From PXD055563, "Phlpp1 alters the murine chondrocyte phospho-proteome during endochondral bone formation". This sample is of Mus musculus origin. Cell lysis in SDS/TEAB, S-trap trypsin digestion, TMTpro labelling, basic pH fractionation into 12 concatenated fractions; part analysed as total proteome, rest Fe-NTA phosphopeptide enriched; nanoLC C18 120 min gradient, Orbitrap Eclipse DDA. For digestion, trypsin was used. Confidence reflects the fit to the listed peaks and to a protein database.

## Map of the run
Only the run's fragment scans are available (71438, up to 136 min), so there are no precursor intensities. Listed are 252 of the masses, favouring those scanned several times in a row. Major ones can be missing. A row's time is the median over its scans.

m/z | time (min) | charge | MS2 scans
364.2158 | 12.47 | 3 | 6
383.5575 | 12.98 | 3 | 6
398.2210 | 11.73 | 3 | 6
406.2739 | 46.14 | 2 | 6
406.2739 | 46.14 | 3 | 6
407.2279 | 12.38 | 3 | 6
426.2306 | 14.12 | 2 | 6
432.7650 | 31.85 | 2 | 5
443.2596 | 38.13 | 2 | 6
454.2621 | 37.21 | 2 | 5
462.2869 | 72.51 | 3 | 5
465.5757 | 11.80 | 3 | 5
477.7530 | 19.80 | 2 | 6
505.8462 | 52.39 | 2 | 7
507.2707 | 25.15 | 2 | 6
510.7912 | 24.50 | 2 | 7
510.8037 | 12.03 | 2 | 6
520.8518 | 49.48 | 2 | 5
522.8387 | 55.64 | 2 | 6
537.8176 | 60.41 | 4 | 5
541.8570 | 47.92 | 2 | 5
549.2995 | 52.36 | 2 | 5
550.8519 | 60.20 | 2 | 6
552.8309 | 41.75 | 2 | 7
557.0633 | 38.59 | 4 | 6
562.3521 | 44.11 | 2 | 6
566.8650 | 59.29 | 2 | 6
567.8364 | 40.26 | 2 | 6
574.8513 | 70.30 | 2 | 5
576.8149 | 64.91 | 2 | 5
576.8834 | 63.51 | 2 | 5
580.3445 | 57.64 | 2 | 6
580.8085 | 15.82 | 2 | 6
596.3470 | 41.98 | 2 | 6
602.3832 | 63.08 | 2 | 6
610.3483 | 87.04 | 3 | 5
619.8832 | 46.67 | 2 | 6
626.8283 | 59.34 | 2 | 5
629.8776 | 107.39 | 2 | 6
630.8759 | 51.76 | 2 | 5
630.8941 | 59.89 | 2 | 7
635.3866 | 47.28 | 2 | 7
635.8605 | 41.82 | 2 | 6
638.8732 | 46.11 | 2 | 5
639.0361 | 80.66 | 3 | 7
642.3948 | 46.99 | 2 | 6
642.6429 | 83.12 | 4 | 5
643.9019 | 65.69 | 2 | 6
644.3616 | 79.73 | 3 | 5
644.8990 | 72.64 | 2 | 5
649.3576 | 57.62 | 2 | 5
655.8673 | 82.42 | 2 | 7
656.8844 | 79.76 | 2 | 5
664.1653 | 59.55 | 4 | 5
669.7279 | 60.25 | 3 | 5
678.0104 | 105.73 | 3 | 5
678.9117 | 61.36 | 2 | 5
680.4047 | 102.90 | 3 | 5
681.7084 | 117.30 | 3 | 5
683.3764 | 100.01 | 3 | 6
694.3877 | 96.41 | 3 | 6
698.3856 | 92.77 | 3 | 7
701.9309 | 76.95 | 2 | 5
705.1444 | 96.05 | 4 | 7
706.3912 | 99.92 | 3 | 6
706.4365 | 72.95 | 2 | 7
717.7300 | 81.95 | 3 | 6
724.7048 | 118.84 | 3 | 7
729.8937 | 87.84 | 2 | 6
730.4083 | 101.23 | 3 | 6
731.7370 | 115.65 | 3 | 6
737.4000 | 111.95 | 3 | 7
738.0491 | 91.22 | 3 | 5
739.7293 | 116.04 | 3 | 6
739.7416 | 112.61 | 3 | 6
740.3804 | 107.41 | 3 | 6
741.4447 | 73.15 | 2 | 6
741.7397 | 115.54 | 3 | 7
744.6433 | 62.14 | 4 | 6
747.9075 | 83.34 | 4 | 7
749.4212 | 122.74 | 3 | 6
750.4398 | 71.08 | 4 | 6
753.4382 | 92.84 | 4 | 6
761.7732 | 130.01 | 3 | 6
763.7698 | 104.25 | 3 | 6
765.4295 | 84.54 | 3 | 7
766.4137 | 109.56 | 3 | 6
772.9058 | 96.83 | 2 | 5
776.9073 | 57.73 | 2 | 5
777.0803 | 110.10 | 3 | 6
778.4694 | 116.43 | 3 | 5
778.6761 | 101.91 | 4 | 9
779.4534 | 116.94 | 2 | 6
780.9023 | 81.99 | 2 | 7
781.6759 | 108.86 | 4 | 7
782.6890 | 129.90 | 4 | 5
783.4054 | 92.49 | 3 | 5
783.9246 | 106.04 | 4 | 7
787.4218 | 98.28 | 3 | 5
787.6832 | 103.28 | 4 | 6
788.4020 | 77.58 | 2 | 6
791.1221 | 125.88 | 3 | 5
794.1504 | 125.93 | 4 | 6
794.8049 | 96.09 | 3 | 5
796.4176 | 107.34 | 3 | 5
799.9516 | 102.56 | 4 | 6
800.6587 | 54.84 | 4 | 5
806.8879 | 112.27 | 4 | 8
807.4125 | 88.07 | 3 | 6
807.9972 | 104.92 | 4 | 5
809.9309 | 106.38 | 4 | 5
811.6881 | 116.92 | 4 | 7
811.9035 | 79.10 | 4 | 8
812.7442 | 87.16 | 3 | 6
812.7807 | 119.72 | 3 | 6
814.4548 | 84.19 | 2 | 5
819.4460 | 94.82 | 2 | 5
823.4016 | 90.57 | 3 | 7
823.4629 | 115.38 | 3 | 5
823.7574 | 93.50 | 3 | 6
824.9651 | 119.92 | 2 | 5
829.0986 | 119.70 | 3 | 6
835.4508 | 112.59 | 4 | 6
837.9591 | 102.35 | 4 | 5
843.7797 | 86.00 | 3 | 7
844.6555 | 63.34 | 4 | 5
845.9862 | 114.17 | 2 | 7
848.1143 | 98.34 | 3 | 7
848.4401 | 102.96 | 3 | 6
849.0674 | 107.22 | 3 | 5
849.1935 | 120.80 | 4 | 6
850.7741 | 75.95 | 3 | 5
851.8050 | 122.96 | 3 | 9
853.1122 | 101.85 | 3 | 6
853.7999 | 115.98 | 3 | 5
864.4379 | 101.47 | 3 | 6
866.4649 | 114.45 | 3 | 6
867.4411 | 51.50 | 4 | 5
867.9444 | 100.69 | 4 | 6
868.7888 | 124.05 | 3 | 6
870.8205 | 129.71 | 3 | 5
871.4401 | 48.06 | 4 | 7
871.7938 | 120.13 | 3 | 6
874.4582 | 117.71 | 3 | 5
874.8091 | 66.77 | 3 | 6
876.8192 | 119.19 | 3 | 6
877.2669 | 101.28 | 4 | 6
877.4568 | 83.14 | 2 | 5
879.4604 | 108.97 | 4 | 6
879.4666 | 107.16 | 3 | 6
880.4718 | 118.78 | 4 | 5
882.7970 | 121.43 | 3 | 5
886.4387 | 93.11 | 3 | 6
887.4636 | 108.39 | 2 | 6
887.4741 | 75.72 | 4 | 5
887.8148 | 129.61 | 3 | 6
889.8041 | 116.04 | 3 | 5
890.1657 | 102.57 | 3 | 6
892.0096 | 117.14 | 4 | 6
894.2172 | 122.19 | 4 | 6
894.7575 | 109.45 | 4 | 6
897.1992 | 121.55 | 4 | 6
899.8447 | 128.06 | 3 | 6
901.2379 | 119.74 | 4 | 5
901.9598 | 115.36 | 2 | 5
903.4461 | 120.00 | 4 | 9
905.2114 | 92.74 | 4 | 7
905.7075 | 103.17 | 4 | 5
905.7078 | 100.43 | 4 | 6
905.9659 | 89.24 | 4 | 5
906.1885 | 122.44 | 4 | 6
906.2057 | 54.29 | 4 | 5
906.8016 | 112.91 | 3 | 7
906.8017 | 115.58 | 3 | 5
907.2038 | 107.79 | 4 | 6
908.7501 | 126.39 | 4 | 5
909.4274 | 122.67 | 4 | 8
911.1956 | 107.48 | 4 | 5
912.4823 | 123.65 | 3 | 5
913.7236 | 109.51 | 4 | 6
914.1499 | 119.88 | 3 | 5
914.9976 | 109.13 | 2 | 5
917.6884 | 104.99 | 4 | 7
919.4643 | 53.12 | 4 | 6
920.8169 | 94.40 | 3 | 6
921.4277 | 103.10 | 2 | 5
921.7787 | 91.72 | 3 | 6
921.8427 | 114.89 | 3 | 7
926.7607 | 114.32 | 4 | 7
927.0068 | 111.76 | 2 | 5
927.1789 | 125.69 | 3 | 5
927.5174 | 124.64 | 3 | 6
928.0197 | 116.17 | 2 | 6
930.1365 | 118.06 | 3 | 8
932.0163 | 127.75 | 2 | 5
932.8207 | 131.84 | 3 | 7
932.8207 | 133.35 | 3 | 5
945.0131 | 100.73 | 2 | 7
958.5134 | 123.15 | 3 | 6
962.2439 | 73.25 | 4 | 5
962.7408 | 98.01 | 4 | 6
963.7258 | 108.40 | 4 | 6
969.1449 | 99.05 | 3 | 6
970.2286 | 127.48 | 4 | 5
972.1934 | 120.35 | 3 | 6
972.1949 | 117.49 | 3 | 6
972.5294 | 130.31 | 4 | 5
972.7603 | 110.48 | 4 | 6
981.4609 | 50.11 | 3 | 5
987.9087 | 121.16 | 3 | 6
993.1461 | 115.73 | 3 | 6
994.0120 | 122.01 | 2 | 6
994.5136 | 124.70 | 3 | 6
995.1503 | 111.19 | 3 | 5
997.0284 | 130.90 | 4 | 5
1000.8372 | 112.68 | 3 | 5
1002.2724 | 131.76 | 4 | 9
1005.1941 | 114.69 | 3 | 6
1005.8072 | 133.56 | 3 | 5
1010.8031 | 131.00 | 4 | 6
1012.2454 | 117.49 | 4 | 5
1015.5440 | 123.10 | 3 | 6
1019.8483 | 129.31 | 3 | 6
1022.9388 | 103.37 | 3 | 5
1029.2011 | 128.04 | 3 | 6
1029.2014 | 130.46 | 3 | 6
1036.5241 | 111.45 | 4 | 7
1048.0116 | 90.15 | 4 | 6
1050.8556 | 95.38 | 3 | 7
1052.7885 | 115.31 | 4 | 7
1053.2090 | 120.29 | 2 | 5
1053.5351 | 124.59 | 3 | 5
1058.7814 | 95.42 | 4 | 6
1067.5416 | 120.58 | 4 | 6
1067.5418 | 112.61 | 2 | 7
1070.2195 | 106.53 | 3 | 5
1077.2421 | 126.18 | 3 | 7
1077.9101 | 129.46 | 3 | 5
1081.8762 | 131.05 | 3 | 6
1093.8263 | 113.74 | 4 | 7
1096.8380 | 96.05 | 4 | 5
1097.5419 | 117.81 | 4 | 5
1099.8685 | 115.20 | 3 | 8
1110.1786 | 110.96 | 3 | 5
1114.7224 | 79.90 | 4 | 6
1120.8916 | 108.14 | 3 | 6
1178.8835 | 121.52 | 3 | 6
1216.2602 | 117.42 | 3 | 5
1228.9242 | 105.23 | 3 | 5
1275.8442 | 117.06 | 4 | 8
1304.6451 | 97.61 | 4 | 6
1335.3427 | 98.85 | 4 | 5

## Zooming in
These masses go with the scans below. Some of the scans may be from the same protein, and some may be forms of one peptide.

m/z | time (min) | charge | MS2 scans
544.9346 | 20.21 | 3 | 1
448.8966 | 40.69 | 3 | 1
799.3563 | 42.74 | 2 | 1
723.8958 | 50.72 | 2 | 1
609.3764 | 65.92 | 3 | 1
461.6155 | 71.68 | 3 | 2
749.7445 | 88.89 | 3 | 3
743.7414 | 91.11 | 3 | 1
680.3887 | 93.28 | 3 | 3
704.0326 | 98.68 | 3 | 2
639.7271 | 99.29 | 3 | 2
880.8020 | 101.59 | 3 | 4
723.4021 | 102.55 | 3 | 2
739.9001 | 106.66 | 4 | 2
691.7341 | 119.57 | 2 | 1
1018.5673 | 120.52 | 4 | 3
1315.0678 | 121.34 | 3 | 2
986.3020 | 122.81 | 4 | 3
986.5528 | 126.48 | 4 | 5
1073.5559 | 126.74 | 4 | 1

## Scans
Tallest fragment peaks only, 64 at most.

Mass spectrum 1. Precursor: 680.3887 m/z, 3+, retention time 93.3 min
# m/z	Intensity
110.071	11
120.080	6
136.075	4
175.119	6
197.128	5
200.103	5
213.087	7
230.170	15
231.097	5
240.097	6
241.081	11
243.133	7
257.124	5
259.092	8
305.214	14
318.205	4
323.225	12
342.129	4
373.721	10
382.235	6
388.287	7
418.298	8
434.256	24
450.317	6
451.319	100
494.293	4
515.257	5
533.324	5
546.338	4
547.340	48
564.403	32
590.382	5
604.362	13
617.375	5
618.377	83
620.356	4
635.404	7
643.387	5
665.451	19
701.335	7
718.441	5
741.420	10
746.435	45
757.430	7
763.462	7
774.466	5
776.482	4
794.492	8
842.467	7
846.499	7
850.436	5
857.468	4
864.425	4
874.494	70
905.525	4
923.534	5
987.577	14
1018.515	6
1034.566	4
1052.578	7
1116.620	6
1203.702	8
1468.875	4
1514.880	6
Peptide: [+304.2071]-ELAQQIEEETIK[+304.2071]
Confidence: 99%
From: Probable ATP-dependent RNA helicase DDX23 (Ddx23, D3Z0M9)
Peak labels:
mz,ion
451.319,y1
618.377,b3
874.494,b5
547.340,b2
746.435,b4
564.403,y2
434.256,b1
665.451,y3
987.577,b6
305.214,intact tag
241.081,internal EE-H2O
794.492,y4
259.092,internal EE
213.087,internal ET-H2O
243.133,internal IE
1052.578,y6
846.499,a5
1116.620,b7
923.534,y5
257.124,internal QQ
200.103,internal AQ
231.097,internal ET
718.441,a4
590.382,a3
857.468,b5-NH3
905.525,y5-H2O
776.482,y4-H2O
1034.566,y6-H2O

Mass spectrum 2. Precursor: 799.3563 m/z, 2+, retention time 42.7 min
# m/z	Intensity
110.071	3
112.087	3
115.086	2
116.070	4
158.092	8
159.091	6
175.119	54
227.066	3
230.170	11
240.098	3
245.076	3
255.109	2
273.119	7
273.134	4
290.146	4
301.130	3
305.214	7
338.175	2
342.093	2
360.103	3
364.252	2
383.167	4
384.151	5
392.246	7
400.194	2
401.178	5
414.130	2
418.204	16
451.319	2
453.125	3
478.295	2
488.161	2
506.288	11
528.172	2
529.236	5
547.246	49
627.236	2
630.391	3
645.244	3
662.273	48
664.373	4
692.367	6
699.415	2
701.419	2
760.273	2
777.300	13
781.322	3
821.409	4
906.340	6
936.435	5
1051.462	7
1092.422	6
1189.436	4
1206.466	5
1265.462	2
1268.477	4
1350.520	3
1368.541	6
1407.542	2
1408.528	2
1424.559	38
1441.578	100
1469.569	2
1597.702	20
Peptide: [+304.2071]-SNWEDDEQDR
Confidence: 99%
From: DnaJ homolog subfamily B member 6 (Dnajb6, O54946)
Peak labels:
mz,ion
175.119,y1
547.246,y4
662.273,y5
1597.702,prec
418.204,y3
777.300,y6
506.288,b2
158.092,y1-NH3
273.119,y2-NH3
392.246,b1
305.214,intact tag
1051.462,b6
692.367,b3
1092.422,y8
906.340,y7
159.091,Imm-W
401.178,y3-NH3
936.435,b5
529.236,y4-H2O
1206.466,y9
1189.436,y9-NH3
664.373,a3
273.134,internal NW-CO
290.146,y2
821.409,b4
245.076,internal ED
112.087,Imm-R-NH3
227.066,internal ED-H2O
301.130,internal NW
360.103,internal EDD
645.244,y5-NH3
400.194,y3-H2O
488.161,internal DDEQ
760.273,y6-NH3
364.252,a1
342.093,internal EDD-H2O
478.295,a2

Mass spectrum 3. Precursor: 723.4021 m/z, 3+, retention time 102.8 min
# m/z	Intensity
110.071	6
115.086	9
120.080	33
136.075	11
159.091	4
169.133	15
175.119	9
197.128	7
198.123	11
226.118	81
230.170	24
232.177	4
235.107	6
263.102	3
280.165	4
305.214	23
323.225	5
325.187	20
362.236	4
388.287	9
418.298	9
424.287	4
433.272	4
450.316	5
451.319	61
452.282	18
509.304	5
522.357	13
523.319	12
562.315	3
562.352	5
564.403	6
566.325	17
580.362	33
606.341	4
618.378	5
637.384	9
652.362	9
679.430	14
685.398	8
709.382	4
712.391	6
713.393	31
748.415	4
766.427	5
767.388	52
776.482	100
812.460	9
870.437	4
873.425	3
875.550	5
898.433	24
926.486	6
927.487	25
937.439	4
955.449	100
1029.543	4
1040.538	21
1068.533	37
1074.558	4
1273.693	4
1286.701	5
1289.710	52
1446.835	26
Peptide: [+304.2071]-FAEDMGIPQVPVEK[+304.2071]
Confidence: 99%
From: Isoaspartyl peptidase/L-asparaginase (Asrgl1, Q8C0M9)
Peak labels:
mz,ion
776.482,y4
955.449,b6
226.118,internal PQ
451.319,y1
767.388,b4
1068.533,b7
580.362,y2
120.080,Imm-F
898.433,b5
305.214,intact tag
1040.538,a7
325.187,internal PQV
452.282,b1
169.133,internal VP-CO
679.430,y3
523.319,b2
198.123,internal PQ-CO
652.362,b3
197.128,internal VP
875.550,y5
562.352,y2-H2O
424.287,a1
937.439,b6-H2O
870.437,a5
Another precursor seems to contribute: [+304.2071]-GFGFVDFNSEEDAK[+304.2071] (3+), giving b2 509.304, y2 522.357, b3 566.325, y3 637.384, b4 713.393, y4 766.427, b5 812.460, b6 927.487, b7 1074.558

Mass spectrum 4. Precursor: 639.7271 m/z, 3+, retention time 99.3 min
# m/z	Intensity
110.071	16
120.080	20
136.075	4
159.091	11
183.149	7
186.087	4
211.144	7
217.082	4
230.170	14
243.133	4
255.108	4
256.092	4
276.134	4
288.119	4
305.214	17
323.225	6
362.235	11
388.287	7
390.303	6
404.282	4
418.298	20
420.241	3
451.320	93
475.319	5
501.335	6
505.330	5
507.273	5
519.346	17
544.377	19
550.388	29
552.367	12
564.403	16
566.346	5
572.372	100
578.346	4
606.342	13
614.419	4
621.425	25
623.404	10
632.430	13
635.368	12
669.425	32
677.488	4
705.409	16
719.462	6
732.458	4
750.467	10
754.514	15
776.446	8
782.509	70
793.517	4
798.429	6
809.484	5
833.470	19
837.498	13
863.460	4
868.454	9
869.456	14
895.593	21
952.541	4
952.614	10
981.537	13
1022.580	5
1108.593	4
Peptide: [+304.2071]-GPLPLLGQSEAVK[+304.2071]
Confidence: 99%
From: D-glutamate cyclase, mitochondrial (Dglucy, Q8BH86)
Peak labels:
mz,ion
572.372,b3
451.320,y1
782.509,b5
669.425,b4
550.388,y2
621.425,y3
895.593,b6
544.377,a3
305.214,intact tag
754.514,a5
837.498,y5
362.235,b1
952.614,b7
750.467,y4
183.149,internal PL-CO
211.144,internal PL
1022.580,y7
186.087,internal GQ
288.119,internal SEA
217.082,internal SE
732.458,y4-H2O

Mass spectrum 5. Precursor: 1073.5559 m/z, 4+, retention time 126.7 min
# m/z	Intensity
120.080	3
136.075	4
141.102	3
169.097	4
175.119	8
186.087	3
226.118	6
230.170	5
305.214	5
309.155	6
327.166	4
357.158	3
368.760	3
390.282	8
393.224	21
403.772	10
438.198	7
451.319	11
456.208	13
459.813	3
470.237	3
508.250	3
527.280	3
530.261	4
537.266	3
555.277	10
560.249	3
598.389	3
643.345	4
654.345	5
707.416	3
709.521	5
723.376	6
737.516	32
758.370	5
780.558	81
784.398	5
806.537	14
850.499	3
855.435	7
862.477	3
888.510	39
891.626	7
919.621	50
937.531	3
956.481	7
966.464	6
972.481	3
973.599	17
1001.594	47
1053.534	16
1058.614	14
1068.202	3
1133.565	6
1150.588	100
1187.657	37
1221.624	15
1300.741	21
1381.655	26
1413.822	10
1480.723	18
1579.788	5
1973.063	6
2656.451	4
Peptide: [+304.2071]-K[+304.2071]C[+47.9847]LGELIC[+57.0215]TLNAANVPAGTEVVC[+57.0215]APPTAYIDFAR
Confidence: 90%
From: Triosephosphate isomerase (Tpi1, P17751)
Peak labels:
mz,ion
1150.588,y10
1001.594,b3
888.510,b2
1187.657,b5
737.516,b1
1381.655,y12
1300.741,b6
393.224,y3
1480.723,y13
973.599,a3
1053.534,y9
1221.624,y11
1058.614,b4
456.208,internal PAGTE
555.277,internal PAGTEV
1413.822,b7
175.119,y1
956.481,y8
855.435,y7
1133.565,y10-NH3
226.118,internal PAG
1973.063,b12
305.214,intact tag
784.398,y6
1579.788,y14
709.521,a1
169.097,internal PA
530.261,internal PPTAY
136.075,Imm-Y
327.166,internal PAGT
643.345,internal PPTAYI
707.416,b7^2+
186.087,internal NA
470.237,y8-NH3^2+
508.250,y4
120.080,Imm-F
141.102,internal PA-CO

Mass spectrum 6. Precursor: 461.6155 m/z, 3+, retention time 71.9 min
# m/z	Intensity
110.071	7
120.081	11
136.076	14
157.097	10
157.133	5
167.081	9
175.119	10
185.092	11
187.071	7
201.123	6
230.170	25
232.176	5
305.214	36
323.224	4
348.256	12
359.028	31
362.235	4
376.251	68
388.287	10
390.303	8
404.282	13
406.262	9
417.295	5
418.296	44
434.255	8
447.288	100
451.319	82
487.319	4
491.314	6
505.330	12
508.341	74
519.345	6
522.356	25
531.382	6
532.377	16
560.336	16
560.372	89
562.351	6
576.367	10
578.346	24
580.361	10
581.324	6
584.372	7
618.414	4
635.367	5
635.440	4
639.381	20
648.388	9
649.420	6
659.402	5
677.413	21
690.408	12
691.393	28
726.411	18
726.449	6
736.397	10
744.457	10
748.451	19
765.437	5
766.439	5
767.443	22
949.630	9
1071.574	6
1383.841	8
Peptide: [+304.2071]-AALPSMGK[+304.2071]
Confidence: 99%
From: IgE-binding protein (Iap, P03975)
Peak labels:
mz,ion
447.288,b2
560.372,b3
451.319,y1
508.341,y2
376.251,b1
305.214,intact tag
639.381,y3
726.411,y4
532.377,a3
348.256,a1
185.092,internal PS
157.097,internal PS-CO
744.457,b5
167.081,internal PS-H2O
726.449,b5-H2O
491.314,y2-NH3

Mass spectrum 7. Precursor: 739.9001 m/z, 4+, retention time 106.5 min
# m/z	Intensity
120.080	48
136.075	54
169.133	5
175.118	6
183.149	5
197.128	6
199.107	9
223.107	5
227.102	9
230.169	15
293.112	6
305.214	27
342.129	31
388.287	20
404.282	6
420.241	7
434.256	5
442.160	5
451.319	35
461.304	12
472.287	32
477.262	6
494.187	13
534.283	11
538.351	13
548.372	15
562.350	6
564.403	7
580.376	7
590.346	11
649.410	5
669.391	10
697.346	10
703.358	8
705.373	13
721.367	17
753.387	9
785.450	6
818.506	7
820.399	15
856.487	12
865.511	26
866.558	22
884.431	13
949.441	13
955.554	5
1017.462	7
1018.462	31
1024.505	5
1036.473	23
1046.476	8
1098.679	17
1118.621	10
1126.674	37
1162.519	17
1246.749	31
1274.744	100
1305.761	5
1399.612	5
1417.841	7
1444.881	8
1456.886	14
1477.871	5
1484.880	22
Peptide: [+304.2071]-DGIDDESYEAIFK[+304.2071]PVMSK[+304.2071]
Confidence: 99%
From: Histone deacetylase 1 (Hdac1, O09106)
Peak labels:
mz,ion
136.075,Imm-Y
120.080,Imm-F
451.319,y1
1018.462,b7-H2O
305.214,intact tag
865.511,y5
1036.473,b7
820.399,b5
705.373,b4
949.441,b6
538.351,y2
590.346,b3
669.391,y3
1444.881,y7
420.241,b1
562.350,a3
477.262,b2
649.410,y6^2+
1399.612,b10

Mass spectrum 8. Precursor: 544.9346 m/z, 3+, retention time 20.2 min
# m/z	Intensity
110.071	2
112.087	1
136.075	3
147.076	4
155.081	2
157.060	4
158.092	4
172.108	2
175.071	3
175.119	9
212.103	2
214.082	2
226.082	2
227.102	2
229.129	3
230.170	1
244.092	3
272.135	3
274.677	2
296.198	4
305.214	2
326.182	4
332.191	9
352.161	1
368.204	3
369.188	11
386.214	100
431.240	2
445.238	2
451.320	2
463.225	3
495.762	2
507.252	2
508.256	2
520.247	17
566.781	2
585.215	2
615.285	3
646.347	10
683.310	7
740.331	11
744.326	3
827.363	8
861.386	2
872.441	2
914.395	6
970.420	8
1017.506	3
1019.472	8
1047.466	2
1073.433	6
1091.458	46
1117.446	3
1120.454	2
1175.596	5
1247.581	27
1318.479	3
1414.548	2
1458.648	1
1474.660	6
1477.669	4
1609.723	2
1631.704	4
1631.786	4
Peptide: [+304.2071]-SRDPEEGGDPGGR
Confidence: 99%
From: Ral guanine nucleotide dissociation stimulator-like 2 (Rgl2, Q61193)
Peak labels:
mz,ion
386.214,y4
1247.581,b9
369.188,y4-NH3
646.347,b3-NH3
332.191,b3^2+
175.119,y1
970.420,y10
158.092,y1-NH3
615.285,y7
272.135,y3-NH3
244.092,internal EGG
744.326,y8
368.204,y4-H2O
585.215,internal PEEGGD
212.103,internal PGG
872.441,b5-NH3
226.082,internal EGG-H2O
227.102,internal PE
566.781,b8^2+
445.238,b5^2+
305.214,intact tag
155.081,internal PG
274.677,b2^2+
112.087,Imm-R-NH3

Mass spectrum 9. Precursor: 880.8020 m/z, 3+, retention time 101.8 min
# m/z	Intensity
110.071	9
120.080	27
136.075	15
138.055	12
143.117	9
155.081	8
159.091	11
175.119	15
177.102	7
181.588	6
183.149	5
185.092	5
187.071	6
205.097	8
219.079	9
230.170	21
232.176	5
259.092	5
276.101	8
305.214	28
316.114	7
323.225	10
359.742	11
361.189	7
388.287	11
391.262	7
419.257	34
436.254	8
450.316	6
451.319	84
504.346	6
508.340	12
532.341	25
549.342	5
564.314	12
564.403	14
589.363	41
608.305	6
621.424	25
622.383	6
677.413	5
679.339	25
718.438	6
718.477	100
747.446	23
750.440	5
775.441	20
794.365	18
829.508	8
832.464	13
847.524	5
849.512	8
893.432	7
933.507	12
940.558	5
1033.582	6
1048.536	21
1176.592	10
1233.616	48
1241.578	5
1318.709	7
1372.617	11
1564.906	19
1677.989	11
Peptide: [+304.2071]-NIGWGTDQGIGGFGEEPGIK[+304.2071]
Confidence: 99%
From: Immediate early response 3-interacting protein 1 (Ier3ip1, Q9CR20)
Peak labels:
mz,ion
718.477,y4
451.319,y1
1233.616,b9
589.363,b3
419.257,b1
305.214,intact tag
120.080,Imm-F
532.341,b2
621.424,y3
747.446,a4
1048.536,b7
775.441,b4
564.403,y2
832.464,b5
933.507,b6
159.091,Imm-W
359.742,y4^2+
1176.592,b8
205.097,internal GF
155.081,internal PG
829.508,y5-H2O
391.262,a1
316.114,internal GEE
177.102,internal GF-CO
504.346,a2
187.071,internal GE
1033.582,y7
847.524,y5
259.092,internal EE

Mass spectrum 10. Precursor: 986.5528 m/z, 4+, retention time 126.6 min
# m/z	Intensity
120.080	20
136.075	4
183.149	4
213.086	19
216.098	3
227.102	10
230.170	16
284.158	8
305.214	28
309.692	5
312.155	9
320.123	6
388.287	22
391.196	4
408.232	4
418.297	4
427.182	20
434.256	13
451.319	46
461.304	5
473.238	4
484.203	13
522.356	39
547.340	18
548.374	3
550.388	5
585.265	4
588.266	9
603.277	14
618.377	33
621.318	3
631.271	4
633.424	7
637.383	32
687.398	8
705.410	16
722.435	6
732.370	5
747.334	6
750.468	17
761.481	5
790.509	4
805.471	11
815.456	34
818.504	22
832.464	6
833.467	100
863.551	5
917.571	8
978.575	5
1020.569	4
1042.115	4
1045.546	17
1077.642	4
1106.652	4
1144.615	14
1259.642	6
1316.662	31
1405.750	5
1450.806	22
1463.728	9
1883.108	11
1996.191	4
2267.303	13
Peptide: [+304.2071]-ELASQPDVDGFLVGGASLK[+304.2071]PEFVDIIN[+0.9840]AK[+304.2071]
Confidence: 99%
From: Triosephosphate isomerase (Tpi1, P17751)
Peak labels:
mz,ion
833.467,b5
451.319,y1
522.356,y2
815.456,b5-H2O
618.377,b3
637.383,y3
1316.662,b10
305.214,intact tag
1450.806,y10
120.080,Imm-F
427.182,internal PDVD
213.086,internal PD
547.340,b2
1045.546,b7
750.468,y4
705.410,b4
1144.615,b8
484.203,internal PDVDG
434.256,b1
1883.108,y11
805.471,a5
227.102,internal PE
1463.728,b11
588.266,internal PEFVD
312.155,internal PDV
687.398,b4-H2O
633.424,internal SLK[+304.2071]
320.123,internal DGF
1259.642,b9
978.575,y6
863.551,y5
1996.191,y12
631.271,internal PDVDGF
473.238,internal PEFV
1042.115,y13^2+
1077.642,y7
216.098,internal SQ

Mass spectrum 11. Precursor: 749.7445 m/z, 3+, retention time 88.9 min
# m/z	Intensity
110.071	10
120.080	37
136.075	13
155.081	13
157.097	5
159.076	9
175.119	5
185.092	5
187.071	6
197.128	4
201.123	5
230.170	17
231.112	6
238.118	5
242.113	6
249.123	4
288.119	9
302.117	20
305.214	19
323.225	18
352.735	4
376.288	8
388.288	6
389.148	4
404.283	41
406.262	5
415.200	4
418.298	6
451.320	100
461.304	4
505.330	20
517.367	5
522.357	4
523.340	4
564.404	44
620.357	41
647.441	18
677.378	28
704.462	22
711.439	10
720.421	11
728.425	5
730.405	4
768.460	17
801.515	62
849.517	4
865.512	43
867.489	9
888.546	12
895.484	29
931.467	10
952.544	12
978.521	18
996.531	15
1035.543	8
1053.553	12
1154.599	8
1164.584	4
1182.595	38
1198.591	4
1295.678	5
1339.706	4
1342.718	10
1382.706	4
Peptide: [+304.2071]-VTN[+0.9840]GAFTGEISPGM[+15.9949]IK[+304.2071]
Confidence: 98%
From: Triosephosphate isomerase (Tpi1, P17751)
Peak labels:
mz,ion
451.320,y1
801.515,y5-CH4SO
564.404,y2
865.512,y5
404.283,b1
620.357,b3
1182.595,b9
120.080,Imm-F
895.484,b6
677.378,b4
704.462,y4-CH4SO
302.117,internal PGM[+15.9949]
505.330,b2
305.214,intact tag
978.521,b7-H2O
647.441,y3-CH4SO
768.460,y4
996.531,b7
155.081,internal PG
888.546,y6-CH4SO
952.544,y6
1053.553,b8
711.439,y3
867.489,a6
288.119,internal TGE
159.076,internal TG
376.288,a1
1154.599,a9
1035.543,b8-H2O
231.112,internal FT-H2O
187.071,internal GE
242.113,internal SPG
1295.678,b10
157.097,internal SP-CO
201.123,internal IS
185.092,internal SP
389.148,internal SPGM[+15.9949]
249.123,internal FT
730.405,b5-H2O
1164.584,b9-H2O
415.200,internal PGM[+15.9949]I
1382.706,b11

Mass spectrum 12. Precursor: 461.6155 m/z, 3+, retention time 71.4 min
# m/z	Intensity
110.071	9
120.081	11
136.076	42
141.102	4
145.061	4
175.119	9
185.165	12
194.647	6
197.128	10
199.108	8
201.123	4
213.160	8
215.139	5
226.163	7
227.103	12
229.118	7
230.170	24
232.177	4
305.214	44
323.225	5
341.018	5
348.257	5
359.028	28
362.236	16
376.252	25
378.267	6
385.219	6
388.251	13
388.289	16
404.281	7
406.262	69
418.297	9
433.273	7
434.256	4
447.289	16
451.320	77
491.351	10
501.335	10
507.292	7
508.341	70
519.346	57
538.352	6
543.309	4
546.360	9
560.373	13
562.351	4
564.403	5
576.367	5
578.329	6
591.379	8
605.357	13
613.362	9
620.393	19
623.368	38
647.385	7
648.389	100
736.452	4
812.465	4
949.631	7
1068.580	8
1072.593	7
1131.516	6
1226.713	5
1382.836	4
Same precursor as scan 6 and at about the same time. The peaks in common include that scan's b1, b2, b3, y1 and y2.
Peptide: [+304.2071]-AALPSMGK[+304.2071]
Confidence: 90%
From: IgE-binding protein (Iap, P03975)
Peak labels:
mz,ion
451.320,y1
508.341,y2
305.214,intact tag
376.252,b1
447.289,b2
560.373,b3
226.163,y1^2+
348.257,a1
1382.836,prec

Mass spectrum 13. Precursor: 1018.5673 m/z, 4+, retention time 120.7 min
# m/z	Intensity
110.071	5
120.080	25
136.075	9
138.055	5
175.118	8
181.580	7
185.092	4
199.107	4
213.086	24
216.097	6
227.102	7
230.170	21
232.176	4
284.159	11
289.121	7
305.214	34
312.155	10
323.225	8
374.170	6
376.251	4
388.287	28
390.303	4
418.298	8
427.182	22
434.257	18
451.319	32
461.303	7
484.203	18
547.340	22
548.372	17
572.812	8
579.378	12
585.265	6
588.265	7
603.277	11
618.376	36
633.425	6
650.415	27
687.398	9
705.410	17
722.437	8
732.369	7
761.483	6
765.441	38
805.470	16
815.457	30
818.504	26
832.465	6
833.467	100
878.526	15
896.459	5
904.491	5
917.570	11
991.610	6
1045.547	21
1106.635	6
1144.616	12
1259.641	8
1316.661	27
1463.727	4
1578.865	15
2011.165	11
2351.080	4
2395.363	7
Compared with scan 10, the neutral mass is about 128.06 Da heavier. Recurring here: that scan's b3, b4, b5, b7, b8, b9, b10 and b11. Shifted by that mass: scan 10's y1 to 579.378 (y2 here), y2 to 650.415 (y3 here), y3 to 765.441 (y4 here), y4 to 878.526 (y5 here), y5 to 991.610 (y6 here).
Peptide: [+304.2071]-ELASQPDVDGFLVGGASLK[+304.2071]PEFVDIIN[+0.9840]AK[+304.2071]Q
Confidence: 99%
From: Triosephosphate isomerase (Tpi1, P17751)
Peak labels:
mz,ion
833.467,b5
765.441,y4
618.376,b3
305.214,intact tag
815.457,b5-H2O
650.415,y3
1316.661,b10
120.080,Imm-F
213.086,internal PD
427.182,internal PDVD
547.340,b2
1045.547,b7
434.257,b1
484.203,internal PDVDG
705.410,b4
805.470,a5
878.526,y5
1578.865,y11
579.378,y2
1144.616,b8
2011.165,y12
312.155,internal PDV
687.398,b4-H2O
1259.641,b9
588.265,internal PEFVD
227.102,internal PE
374.170,internal PEF
1106.635,y7
991.610,y6
216.097,internal SQ
633.425,internal SLK[+304.2071]
199.107,internal PE-CO
185.092,internal PD-CO
1463.727,b11

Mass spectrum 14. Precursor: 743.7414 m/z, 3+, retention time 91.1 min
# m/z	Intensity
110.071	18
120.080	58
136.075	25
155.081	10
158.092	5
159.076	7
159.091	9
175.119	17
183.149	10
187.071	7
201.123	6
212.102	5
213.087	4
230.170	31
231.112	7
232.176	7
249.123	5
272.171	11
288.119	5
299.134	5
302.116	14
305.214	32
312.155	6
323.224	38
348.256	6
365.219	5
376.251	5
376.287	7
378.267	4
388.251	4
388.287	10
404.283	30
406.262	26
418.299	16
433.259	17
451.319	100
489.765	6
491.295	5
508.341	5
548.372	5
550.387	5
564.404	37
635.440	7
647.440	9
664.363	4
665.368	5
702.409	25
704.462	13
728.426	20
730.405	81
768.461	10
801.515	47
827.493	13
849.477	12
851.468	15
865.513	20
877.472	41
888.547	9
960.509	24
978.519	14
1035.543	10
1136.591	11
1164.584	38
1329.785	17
Compared with scan 11, the neutral mass is about 18.01 Da lighter. The peaks in common include that scan's b1, y1, y2, y4 and y5. Moved by the same mass: that scan's b6 to 877.472, b7 to 978.519, b8 to 1035.543, b9 to 1164.584.
Peptide: [+304.2071]-VTN[-17.0265]GAFTGEISPGM[+15.9949]IK[+304.2071]
Confidence: 60%
Next best: [+304.2071]-VTN[-17.0265]GAFTGEISP[+15.9949]GMIK[+304.2071] (15%)
The fragments leave the site open.
From: Triosephosphate isomerase (Tpi1, P17751), if the peptide is right
Peak labels for the first candidate:
mz,ion
451.319,y1
730.405,b5
120.080,Imm-F
801.515,y5-CH4SO
877.472,b6
1164.584,b9
564.404,y2
305.214,intact tag
404.283,b1
702.409,a5
960.509,b7-H2O
865.513,y5
433.259,y5^2+
978.519,b7
302.116,internal PGM[+15.9949]
704.462,y4-CH4SO
849.477,a6
1136.591,a9
155.081,internal PG
1035.543,b8
768.461,y4
888.547,y6-CH4SO
647.440,y3-CH4SO
231.112,internal FT-H2O
187.071,internal GE
376.287,a1
159.076,internal TG
201.123,internal IS
249.123,internal FT
288.119,internal TGE

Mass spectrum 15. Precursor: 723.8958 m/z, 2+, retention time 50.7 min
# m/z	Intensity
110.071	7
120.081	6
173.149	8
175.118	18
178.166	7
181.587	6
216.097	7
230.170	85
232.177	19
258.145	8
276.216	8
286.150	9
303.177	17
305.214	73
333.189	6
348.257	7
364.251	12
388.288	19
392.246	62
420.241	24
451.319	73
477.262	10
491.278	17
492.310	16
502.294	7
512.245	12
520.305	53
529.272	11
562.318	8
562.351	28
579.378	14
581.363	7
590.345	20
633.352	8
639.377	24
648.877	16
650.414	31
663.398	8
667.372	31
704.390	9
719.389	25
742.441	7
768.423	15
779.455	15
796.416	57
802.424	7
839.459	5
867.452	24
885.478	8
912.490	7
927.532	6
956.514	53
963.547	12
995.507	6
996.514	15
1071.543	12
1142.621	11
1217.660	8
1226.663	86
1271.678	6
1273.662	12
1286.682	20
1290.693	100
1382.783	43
Peptide: [+304.2071]-AN[+0.9840]AAALTPEQR
Confidence: 99%
From: IgE-binding protein (Iap, P03975)
Peak labels:
mz,ion
305.214,intact tag
956.514,y9
175.118,y1
303.177,y2
491.278,b2
1071.543,y10
512.245,y4-NH3
529.272,y4
704.390,b5
286.150,y2-NH3
885.478,y8
633.352,b4
562.318,b3
348.257,a1

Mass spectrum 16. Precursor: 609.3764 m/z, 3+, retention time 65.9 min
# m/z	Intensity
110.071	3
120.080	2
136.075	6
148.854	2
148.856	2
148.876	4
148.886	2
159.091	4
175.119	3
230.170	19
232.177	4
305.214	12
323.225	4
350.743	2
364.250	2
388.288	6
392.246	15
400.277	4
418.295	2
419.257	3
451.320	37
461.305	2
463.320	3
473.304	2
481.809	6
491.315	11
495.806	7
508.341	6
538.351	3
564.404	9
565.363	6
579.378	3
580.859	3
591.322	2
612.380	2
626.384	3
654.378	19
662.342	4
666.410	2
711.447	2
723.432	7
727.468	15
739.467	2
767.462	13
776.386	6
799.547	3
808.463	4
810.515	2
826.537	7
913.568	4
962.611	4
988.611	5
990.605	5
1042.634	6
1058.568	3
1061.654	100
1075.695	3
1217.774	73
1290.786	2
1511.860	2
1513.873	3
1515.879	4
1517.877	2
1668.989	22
Peptide: [+304.2071]-RPAVVYIGSAGK[+304.2071]
Confidence: 99%
From: Probable ATP-dependent RNA helicase DDX23 (Ddx23, D3Z0M9)
Peak labels:
mz,ion
451.320,y1
305.214,intact tag
491.315,y2-NH3
723.432,y5
495.806,b6^2+
508.341,y2
136.075,Imm-Y
990.605,b6
962.611,a6
579.378,y3
580.859,b8^2+
666.410,y4
612.380,b3-NH3
810.515,b5-NH3
711.447,b4-NH3

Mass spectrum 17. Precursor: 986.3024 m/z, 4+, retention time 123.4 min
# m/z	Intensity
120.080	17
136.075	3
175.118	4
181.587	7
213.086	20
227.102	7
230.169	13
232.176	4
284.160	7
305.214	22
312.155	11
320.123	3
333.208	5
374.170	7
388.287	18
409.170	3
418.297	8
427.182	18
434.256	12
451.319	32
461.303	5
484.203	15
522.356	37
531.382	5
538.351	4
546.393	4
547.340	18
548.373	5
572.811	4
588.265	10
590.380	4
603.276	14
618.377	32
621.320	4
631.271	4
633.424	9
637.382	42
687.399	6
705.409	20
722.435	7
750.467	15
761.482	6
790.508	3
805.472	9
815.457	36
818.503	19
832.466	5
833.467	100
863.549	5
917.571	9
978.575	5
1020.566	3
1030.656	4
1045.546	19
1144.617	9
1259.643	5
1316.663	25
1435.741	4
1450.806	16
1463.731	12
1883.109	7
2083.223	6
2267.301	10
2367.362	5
Against scan 10, the neutral mass is about 1.00 Da lighter. The peaks in common include that scan's b5, b7, b8, b9, b10, b11, y1 and y2.
Peptide: [+304.2071]-ELASQPDVDGFLVGGASLK[+304.2071]PEFVDIINAK[+304.2071]
Confidence: 90%
From: Triosephosphate isomerase (Tpi1, P17751)
Peak labels:
mz,ion
833.467,b5
522.356,y2
815.457,b5-H2O
618.377,b3
451.319,y1
1316.663,b10
305.214,intact tag
705.409,b4
213.086,internal PD
1045.546,b7
427.182,internal PDVD
547.340,b2
120.080,Imm-F
484.203,internal PDVDG
1463.731,b11
434.256,b1
312.155,internal PDV
588.265,internal PEFVD
805.472,a5
633.424,internal SLK[+304.2071]
1144.617,b8
227.102,internal PE
374.170,internal PEF
687.399,b4-H2O
1259.643,b9
1435.741,a11
546.393,internal LK[+304.2071]
590.380,a3
631.271,internal PDVDGF
320.123,internal DGF

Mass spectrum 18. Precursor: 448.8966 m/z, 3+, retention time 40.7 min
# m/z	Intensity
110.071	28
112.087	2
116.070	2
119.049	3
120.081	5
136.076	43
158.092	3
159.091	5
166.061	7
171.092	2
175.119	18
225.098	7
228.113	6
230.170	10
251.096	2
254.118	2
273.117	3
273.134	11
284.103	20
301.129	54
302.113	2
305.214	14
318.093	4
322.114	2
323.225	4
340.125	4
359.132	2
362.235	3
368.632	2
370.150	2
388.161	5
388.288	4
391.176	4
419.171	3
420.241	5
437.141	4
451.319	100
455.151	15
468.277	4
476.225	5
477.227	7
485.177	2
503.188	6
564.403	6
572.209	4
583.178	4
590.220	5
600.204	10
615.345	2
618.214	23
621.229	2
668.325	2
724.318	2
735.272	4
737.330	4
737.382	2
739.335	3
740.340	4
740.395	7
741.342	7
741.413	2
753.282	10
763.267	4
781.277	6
Peptide: YHSDDYIK[+304.2071]
Confidence: 99%
From: Histone deacetylase 1 (Hdac1, O09106)
Peak labels:
mz,ion
451.319,y1
301.129,b2
136.076,Imm-Y
110.071,Imm-H
618.214,b5
455.151,internal HSDD
305.214,intact tag
273.134,a2
600.204,b5-H2O
753.282,a6
225.098,internal HS
564.403,y2
781.277,b6
503.188,b4
388.161,b3
590.220,a5
340.125,internal HSD
318.093,internal SDD
763.267,b6-H2O
485.177,b4-H2O
322.114,internal HSD-H2O
370.150,b3-H2O

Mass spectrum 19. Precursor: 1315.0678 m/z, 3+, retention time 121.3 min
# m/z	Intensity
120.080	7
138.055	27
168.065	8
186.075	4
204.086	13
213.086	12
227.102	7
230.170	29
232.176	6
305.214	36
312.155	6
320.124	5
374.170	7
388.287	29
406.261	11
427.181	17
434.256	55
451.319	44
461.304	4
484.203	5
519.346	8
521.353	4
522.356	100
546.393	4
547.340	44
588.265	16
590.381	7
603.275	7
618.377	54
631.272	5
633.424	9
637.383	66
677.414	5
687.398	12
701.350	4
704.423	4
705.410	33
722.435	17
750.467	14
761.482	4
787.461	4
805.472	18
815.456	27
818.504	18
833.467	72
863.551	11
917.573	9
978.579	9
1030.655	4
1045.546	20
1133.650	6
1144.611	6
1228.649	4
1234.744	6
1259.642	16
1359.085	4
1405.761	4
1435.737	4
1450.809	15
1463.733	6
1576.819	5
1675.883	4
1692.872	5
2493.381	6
Same neutral mass as scan 10, in a different charge state, but 5 min earlier. Recurring here: scan 10's b11, y1, y2, y3, y4, y5, y6 and y10.
Peptide: [+304.2071]-ELASQPDVDGFLVGGASLK[+304.2071]PEFVDIIN[+0.9840]AK[+304.2071]
Confidence: 99%
From: Triosephosphate isomerase (Tpi1, P17751)
Peak labels:
mz,ion
522.356,y2
833.467,b5
637.383,y3
434.256,b1
618.377,b3
451.319,y1
547.340,b2
305.214,intact tag
705.410,b4
815.456,b5-H2O
1045.546,b7
805.472,a5
427.181,internal PDVD
588.265,internal PEFVD
1259.642,b9
1450.809,y10
750.467,y4
687.398,b4-H2O
213.086,internal PD
863.551,y5
406.261,a1
978.579,y6
633.424,internal SLK[+304.2071]
519.346,a2
374.170,internal PEF
120.080,Imm-F
590.381,a3
227.102,internal PE
312.155,internal PDV
1463.733,b11
1144.611,b8
2493.381,b19
631.272,internal PDVDGF
320.124,internal DGF
1576.819,b12
484.203,internal PDVDG
677.414,a4
701.350,internal PEFVDI
1435.737,a11
546.393,internal LK[+304.2071]
1675.883,b13

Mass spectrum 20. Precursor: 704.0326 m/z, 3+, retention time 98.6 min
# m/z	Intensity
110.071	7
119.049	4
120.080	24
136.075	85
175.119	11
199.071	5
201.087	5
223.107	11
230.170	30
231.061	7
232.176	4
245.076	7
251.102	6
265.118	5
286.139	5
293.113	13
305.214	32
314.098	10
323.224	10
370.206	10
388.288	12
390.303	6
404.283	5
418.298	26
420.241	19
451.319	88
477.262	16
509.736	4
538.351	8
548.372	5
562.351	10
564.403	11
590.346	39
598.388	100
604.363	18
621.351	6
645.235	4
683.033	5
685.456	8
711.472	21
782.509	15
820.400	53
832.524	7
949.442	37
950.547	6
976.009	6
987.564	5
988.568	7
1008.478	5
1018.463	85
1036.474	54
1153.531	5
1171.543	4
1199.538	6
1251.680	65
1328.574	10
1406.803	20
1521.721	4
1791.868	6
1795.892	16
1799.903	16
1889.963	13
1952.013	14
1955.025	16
Relative to scan 7, the neutral mass is about 846.50 Da lighter. Recurring here: scan 7's b1, b2, b3, b5, b6, b7 and y1. Moved by the same mass: that scan's y7 to 598.388 (y2 here).
Peptide: [+304.2071]-DGIDDESYEAIFK[+304.2071]
Confidence: 99%
From: Histone deacetylase 1 (Hdac1, O09106)
Peak labels:
mz,ion
598.388,y2
451.319,y1
136.075,Imm-Y
1018.463,b7-H2O
1036.474,b7
820.400,b5
590.346,b3
949.442,b6
305.214,intact tag
120.080,Imm-F
711.472,y3
420.241,b1
477.262,b2
782.509,y4
293.113,internal YE
223.107,internal SY-CO
562.351,a3
1328.574,b9
245.076,internal DE
231.061,internal DD
1199.538,b8
251.102,internal SY
201.087,internal EA
265.118,internal YE-CO
286.139,internal GID
1008.478,a7
1171.543,a8

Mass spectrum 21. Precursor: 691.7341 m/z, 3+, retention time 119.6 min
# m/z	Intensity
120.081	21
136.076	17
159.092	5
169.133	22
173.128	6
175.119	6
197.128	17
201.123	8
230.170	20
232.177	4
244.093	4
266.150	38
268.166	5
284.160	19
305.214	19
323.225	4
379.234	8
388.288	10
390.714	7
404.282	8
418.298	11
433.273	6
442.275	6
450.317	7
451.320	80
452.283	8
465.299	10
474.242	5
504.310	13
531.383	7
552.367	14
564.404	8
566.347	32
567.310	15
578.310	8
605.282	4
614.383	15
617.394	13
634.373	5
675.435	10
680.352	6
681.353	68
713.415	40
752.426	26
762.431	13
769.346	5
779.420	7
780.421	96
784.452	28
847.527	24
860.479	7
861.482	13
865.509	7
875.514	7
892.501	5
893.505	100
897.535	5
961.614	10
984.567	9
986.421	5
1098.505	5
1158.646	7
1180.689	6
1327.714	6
Peptide: [+304.2071]-FDNVLPVSLAFDK[+304.2071]
Confidence: 99%
From: Ubiquitin-like modifier-activating enzyme ATG7 (Atg7, Q9D906)
Peak labels:
mz,ion
893.505,b5
780.421,b4
451.320,y1
681.353,b3
713.415,y3
266.150,internal PVS-H2O
566.347,y2
784.452,y4
752.426,a4
169.133,internal PV-CO
120.081,Imm-F
284.160,internal PVS
305.214,intact tag
197.128,internal PV
567.310,b2
984.567,y6
201.123,internal SL
452.283,b1
1158.646,b8-H2O
865.509,a5
1180.689,y8
173.128,internal SL-CO
897.535,y5
Another precursor seems to contribute: [+304.2071]-QALQDLLSEYMGNAGR (3+), giving y1 175.119, y5 474.242, b2 504.310, y6 605.282, b3 617.394, b5 860.479

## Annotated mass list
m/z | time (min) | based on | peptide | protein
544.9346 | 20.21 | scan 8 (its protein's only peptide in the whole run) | [+304.2071]-SRDPEEGGDPGGR | Rgl2 (rests on one peptide)
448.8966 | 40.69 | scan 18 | YHSDDYIK[+304.2071] | Hdac1
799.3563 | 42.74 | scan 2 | [+304.2071]-SNWEDDEQDR | Dnajb6
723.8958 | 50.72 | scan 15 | [+304.2071]-AN[+0.9840]AAALTPEQR | Iap
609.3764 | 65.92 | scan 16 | [+304.2071]-RPAVVYIGSAGK[+304.2071] | Ddx23
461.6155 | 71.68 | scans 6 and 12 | [+304.2071]-AALPSMGK[+304.2071] | Iap
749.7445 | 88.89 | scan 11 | [+304.2071]-VTN[+0.9840]GAFTGEISPGM[+15.9949]IK[+304.2071] | Tpi1
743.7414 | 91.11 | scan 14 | [+304.2071]-VTN[-17.0265]GAFTGEISPGM[+15.9949]IK[+304.2071] (uncertain) | Tpi1, if the peptide is right
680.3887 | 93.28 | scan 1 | [+304.2071]-ELAQQIEEETIK[+304.2071] | Ddx23
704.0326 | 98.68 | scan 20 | [+304.2071]-DGIDDESYEAIFK[+304.2071] | Hdac1
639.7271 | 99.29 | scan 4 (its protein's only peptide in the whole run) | [+304.2071]-GPLPLLGQSEAVK[+304.2071] | Dglucy (rests on one peptide)
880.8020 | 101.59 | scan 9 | [+304.2071]-NIGWGTDQGIGGFGEEPGIK[+304.2071] | Ier3ip1
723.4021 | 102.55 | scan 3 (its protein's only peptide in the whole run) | [+304.2071]-FAEDMGIPQVPVEK[+304.2071] | Asrgl1 (rests on one peptide)
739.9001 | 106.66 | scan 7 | [+304.2071]-DGIDDESYEAIFK[+304.2071]PVMSK[+304.2071] | Hdac1
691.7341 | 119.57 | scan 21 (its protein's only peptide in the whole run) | [+304.2071]-FDNVLPVSLAFDK[+304.2071] | Atg7 (rests on one peptide)
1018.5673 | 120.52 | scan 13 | [+304.2071]-ELASQPDVDGFLVGGASLK[+304.2071]PEFVDIIN[+0.9840]AK[+304.2071]Q | Tpi1
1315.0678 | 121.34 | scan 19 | [+304.2071]-ELASQPDVDGFLVGGASLK[+304.2071]PEFVDIIN[+0.9840]AK[+304.2071] | Tpi1
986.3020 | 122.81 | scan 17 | [+304.2071]-ELASQPDVDGFLVGGASLK[+304.2071]PEFVDIINAK[+304.2071] | Tpi1
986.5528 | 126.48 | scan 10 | [+304.2071]-ELASQPDVDGFLVGGASLK[+304.2071]PEFVDIIN[+0.9840]AK[+304.2071] | Tpi1
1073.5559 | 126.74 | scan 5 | [+304.2071]-K[+304.2071]C[+47.9847]LGELIC[+57.0215]TLNAANVPAGTEVVC[+57.0215]APPTAYIDFAR | Tpi1

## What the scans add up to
- Scans 1 and 16: 2 peptides of Probable ATP-dependent RNA helicase DDX23 (Ddx23, D3Z0M9). These scans cover residues 478-489 and 622-633 of its 819 residues.
- Scans 5, 10, 11, 13, 17 and 19: 4 peptides of Triosephosphate isomerase (Tpi1, P17751). These scans cover residues 20-53, 70-85 and 220-249 of its 249 residues. Scan 14 may belong here too.
- Scans 6, 12 and 15: 2 peptides of IgE-binding protein (Iap, P03975). These scans cover residues 278-285 and 303-313 of its 557 residues.
- Scans 7, 18 and 20: 3 peptides of Histone deacetylase 1 (Hdac1, O09106). These scans cover residues 67-74 and 230-247 of its 482 residues.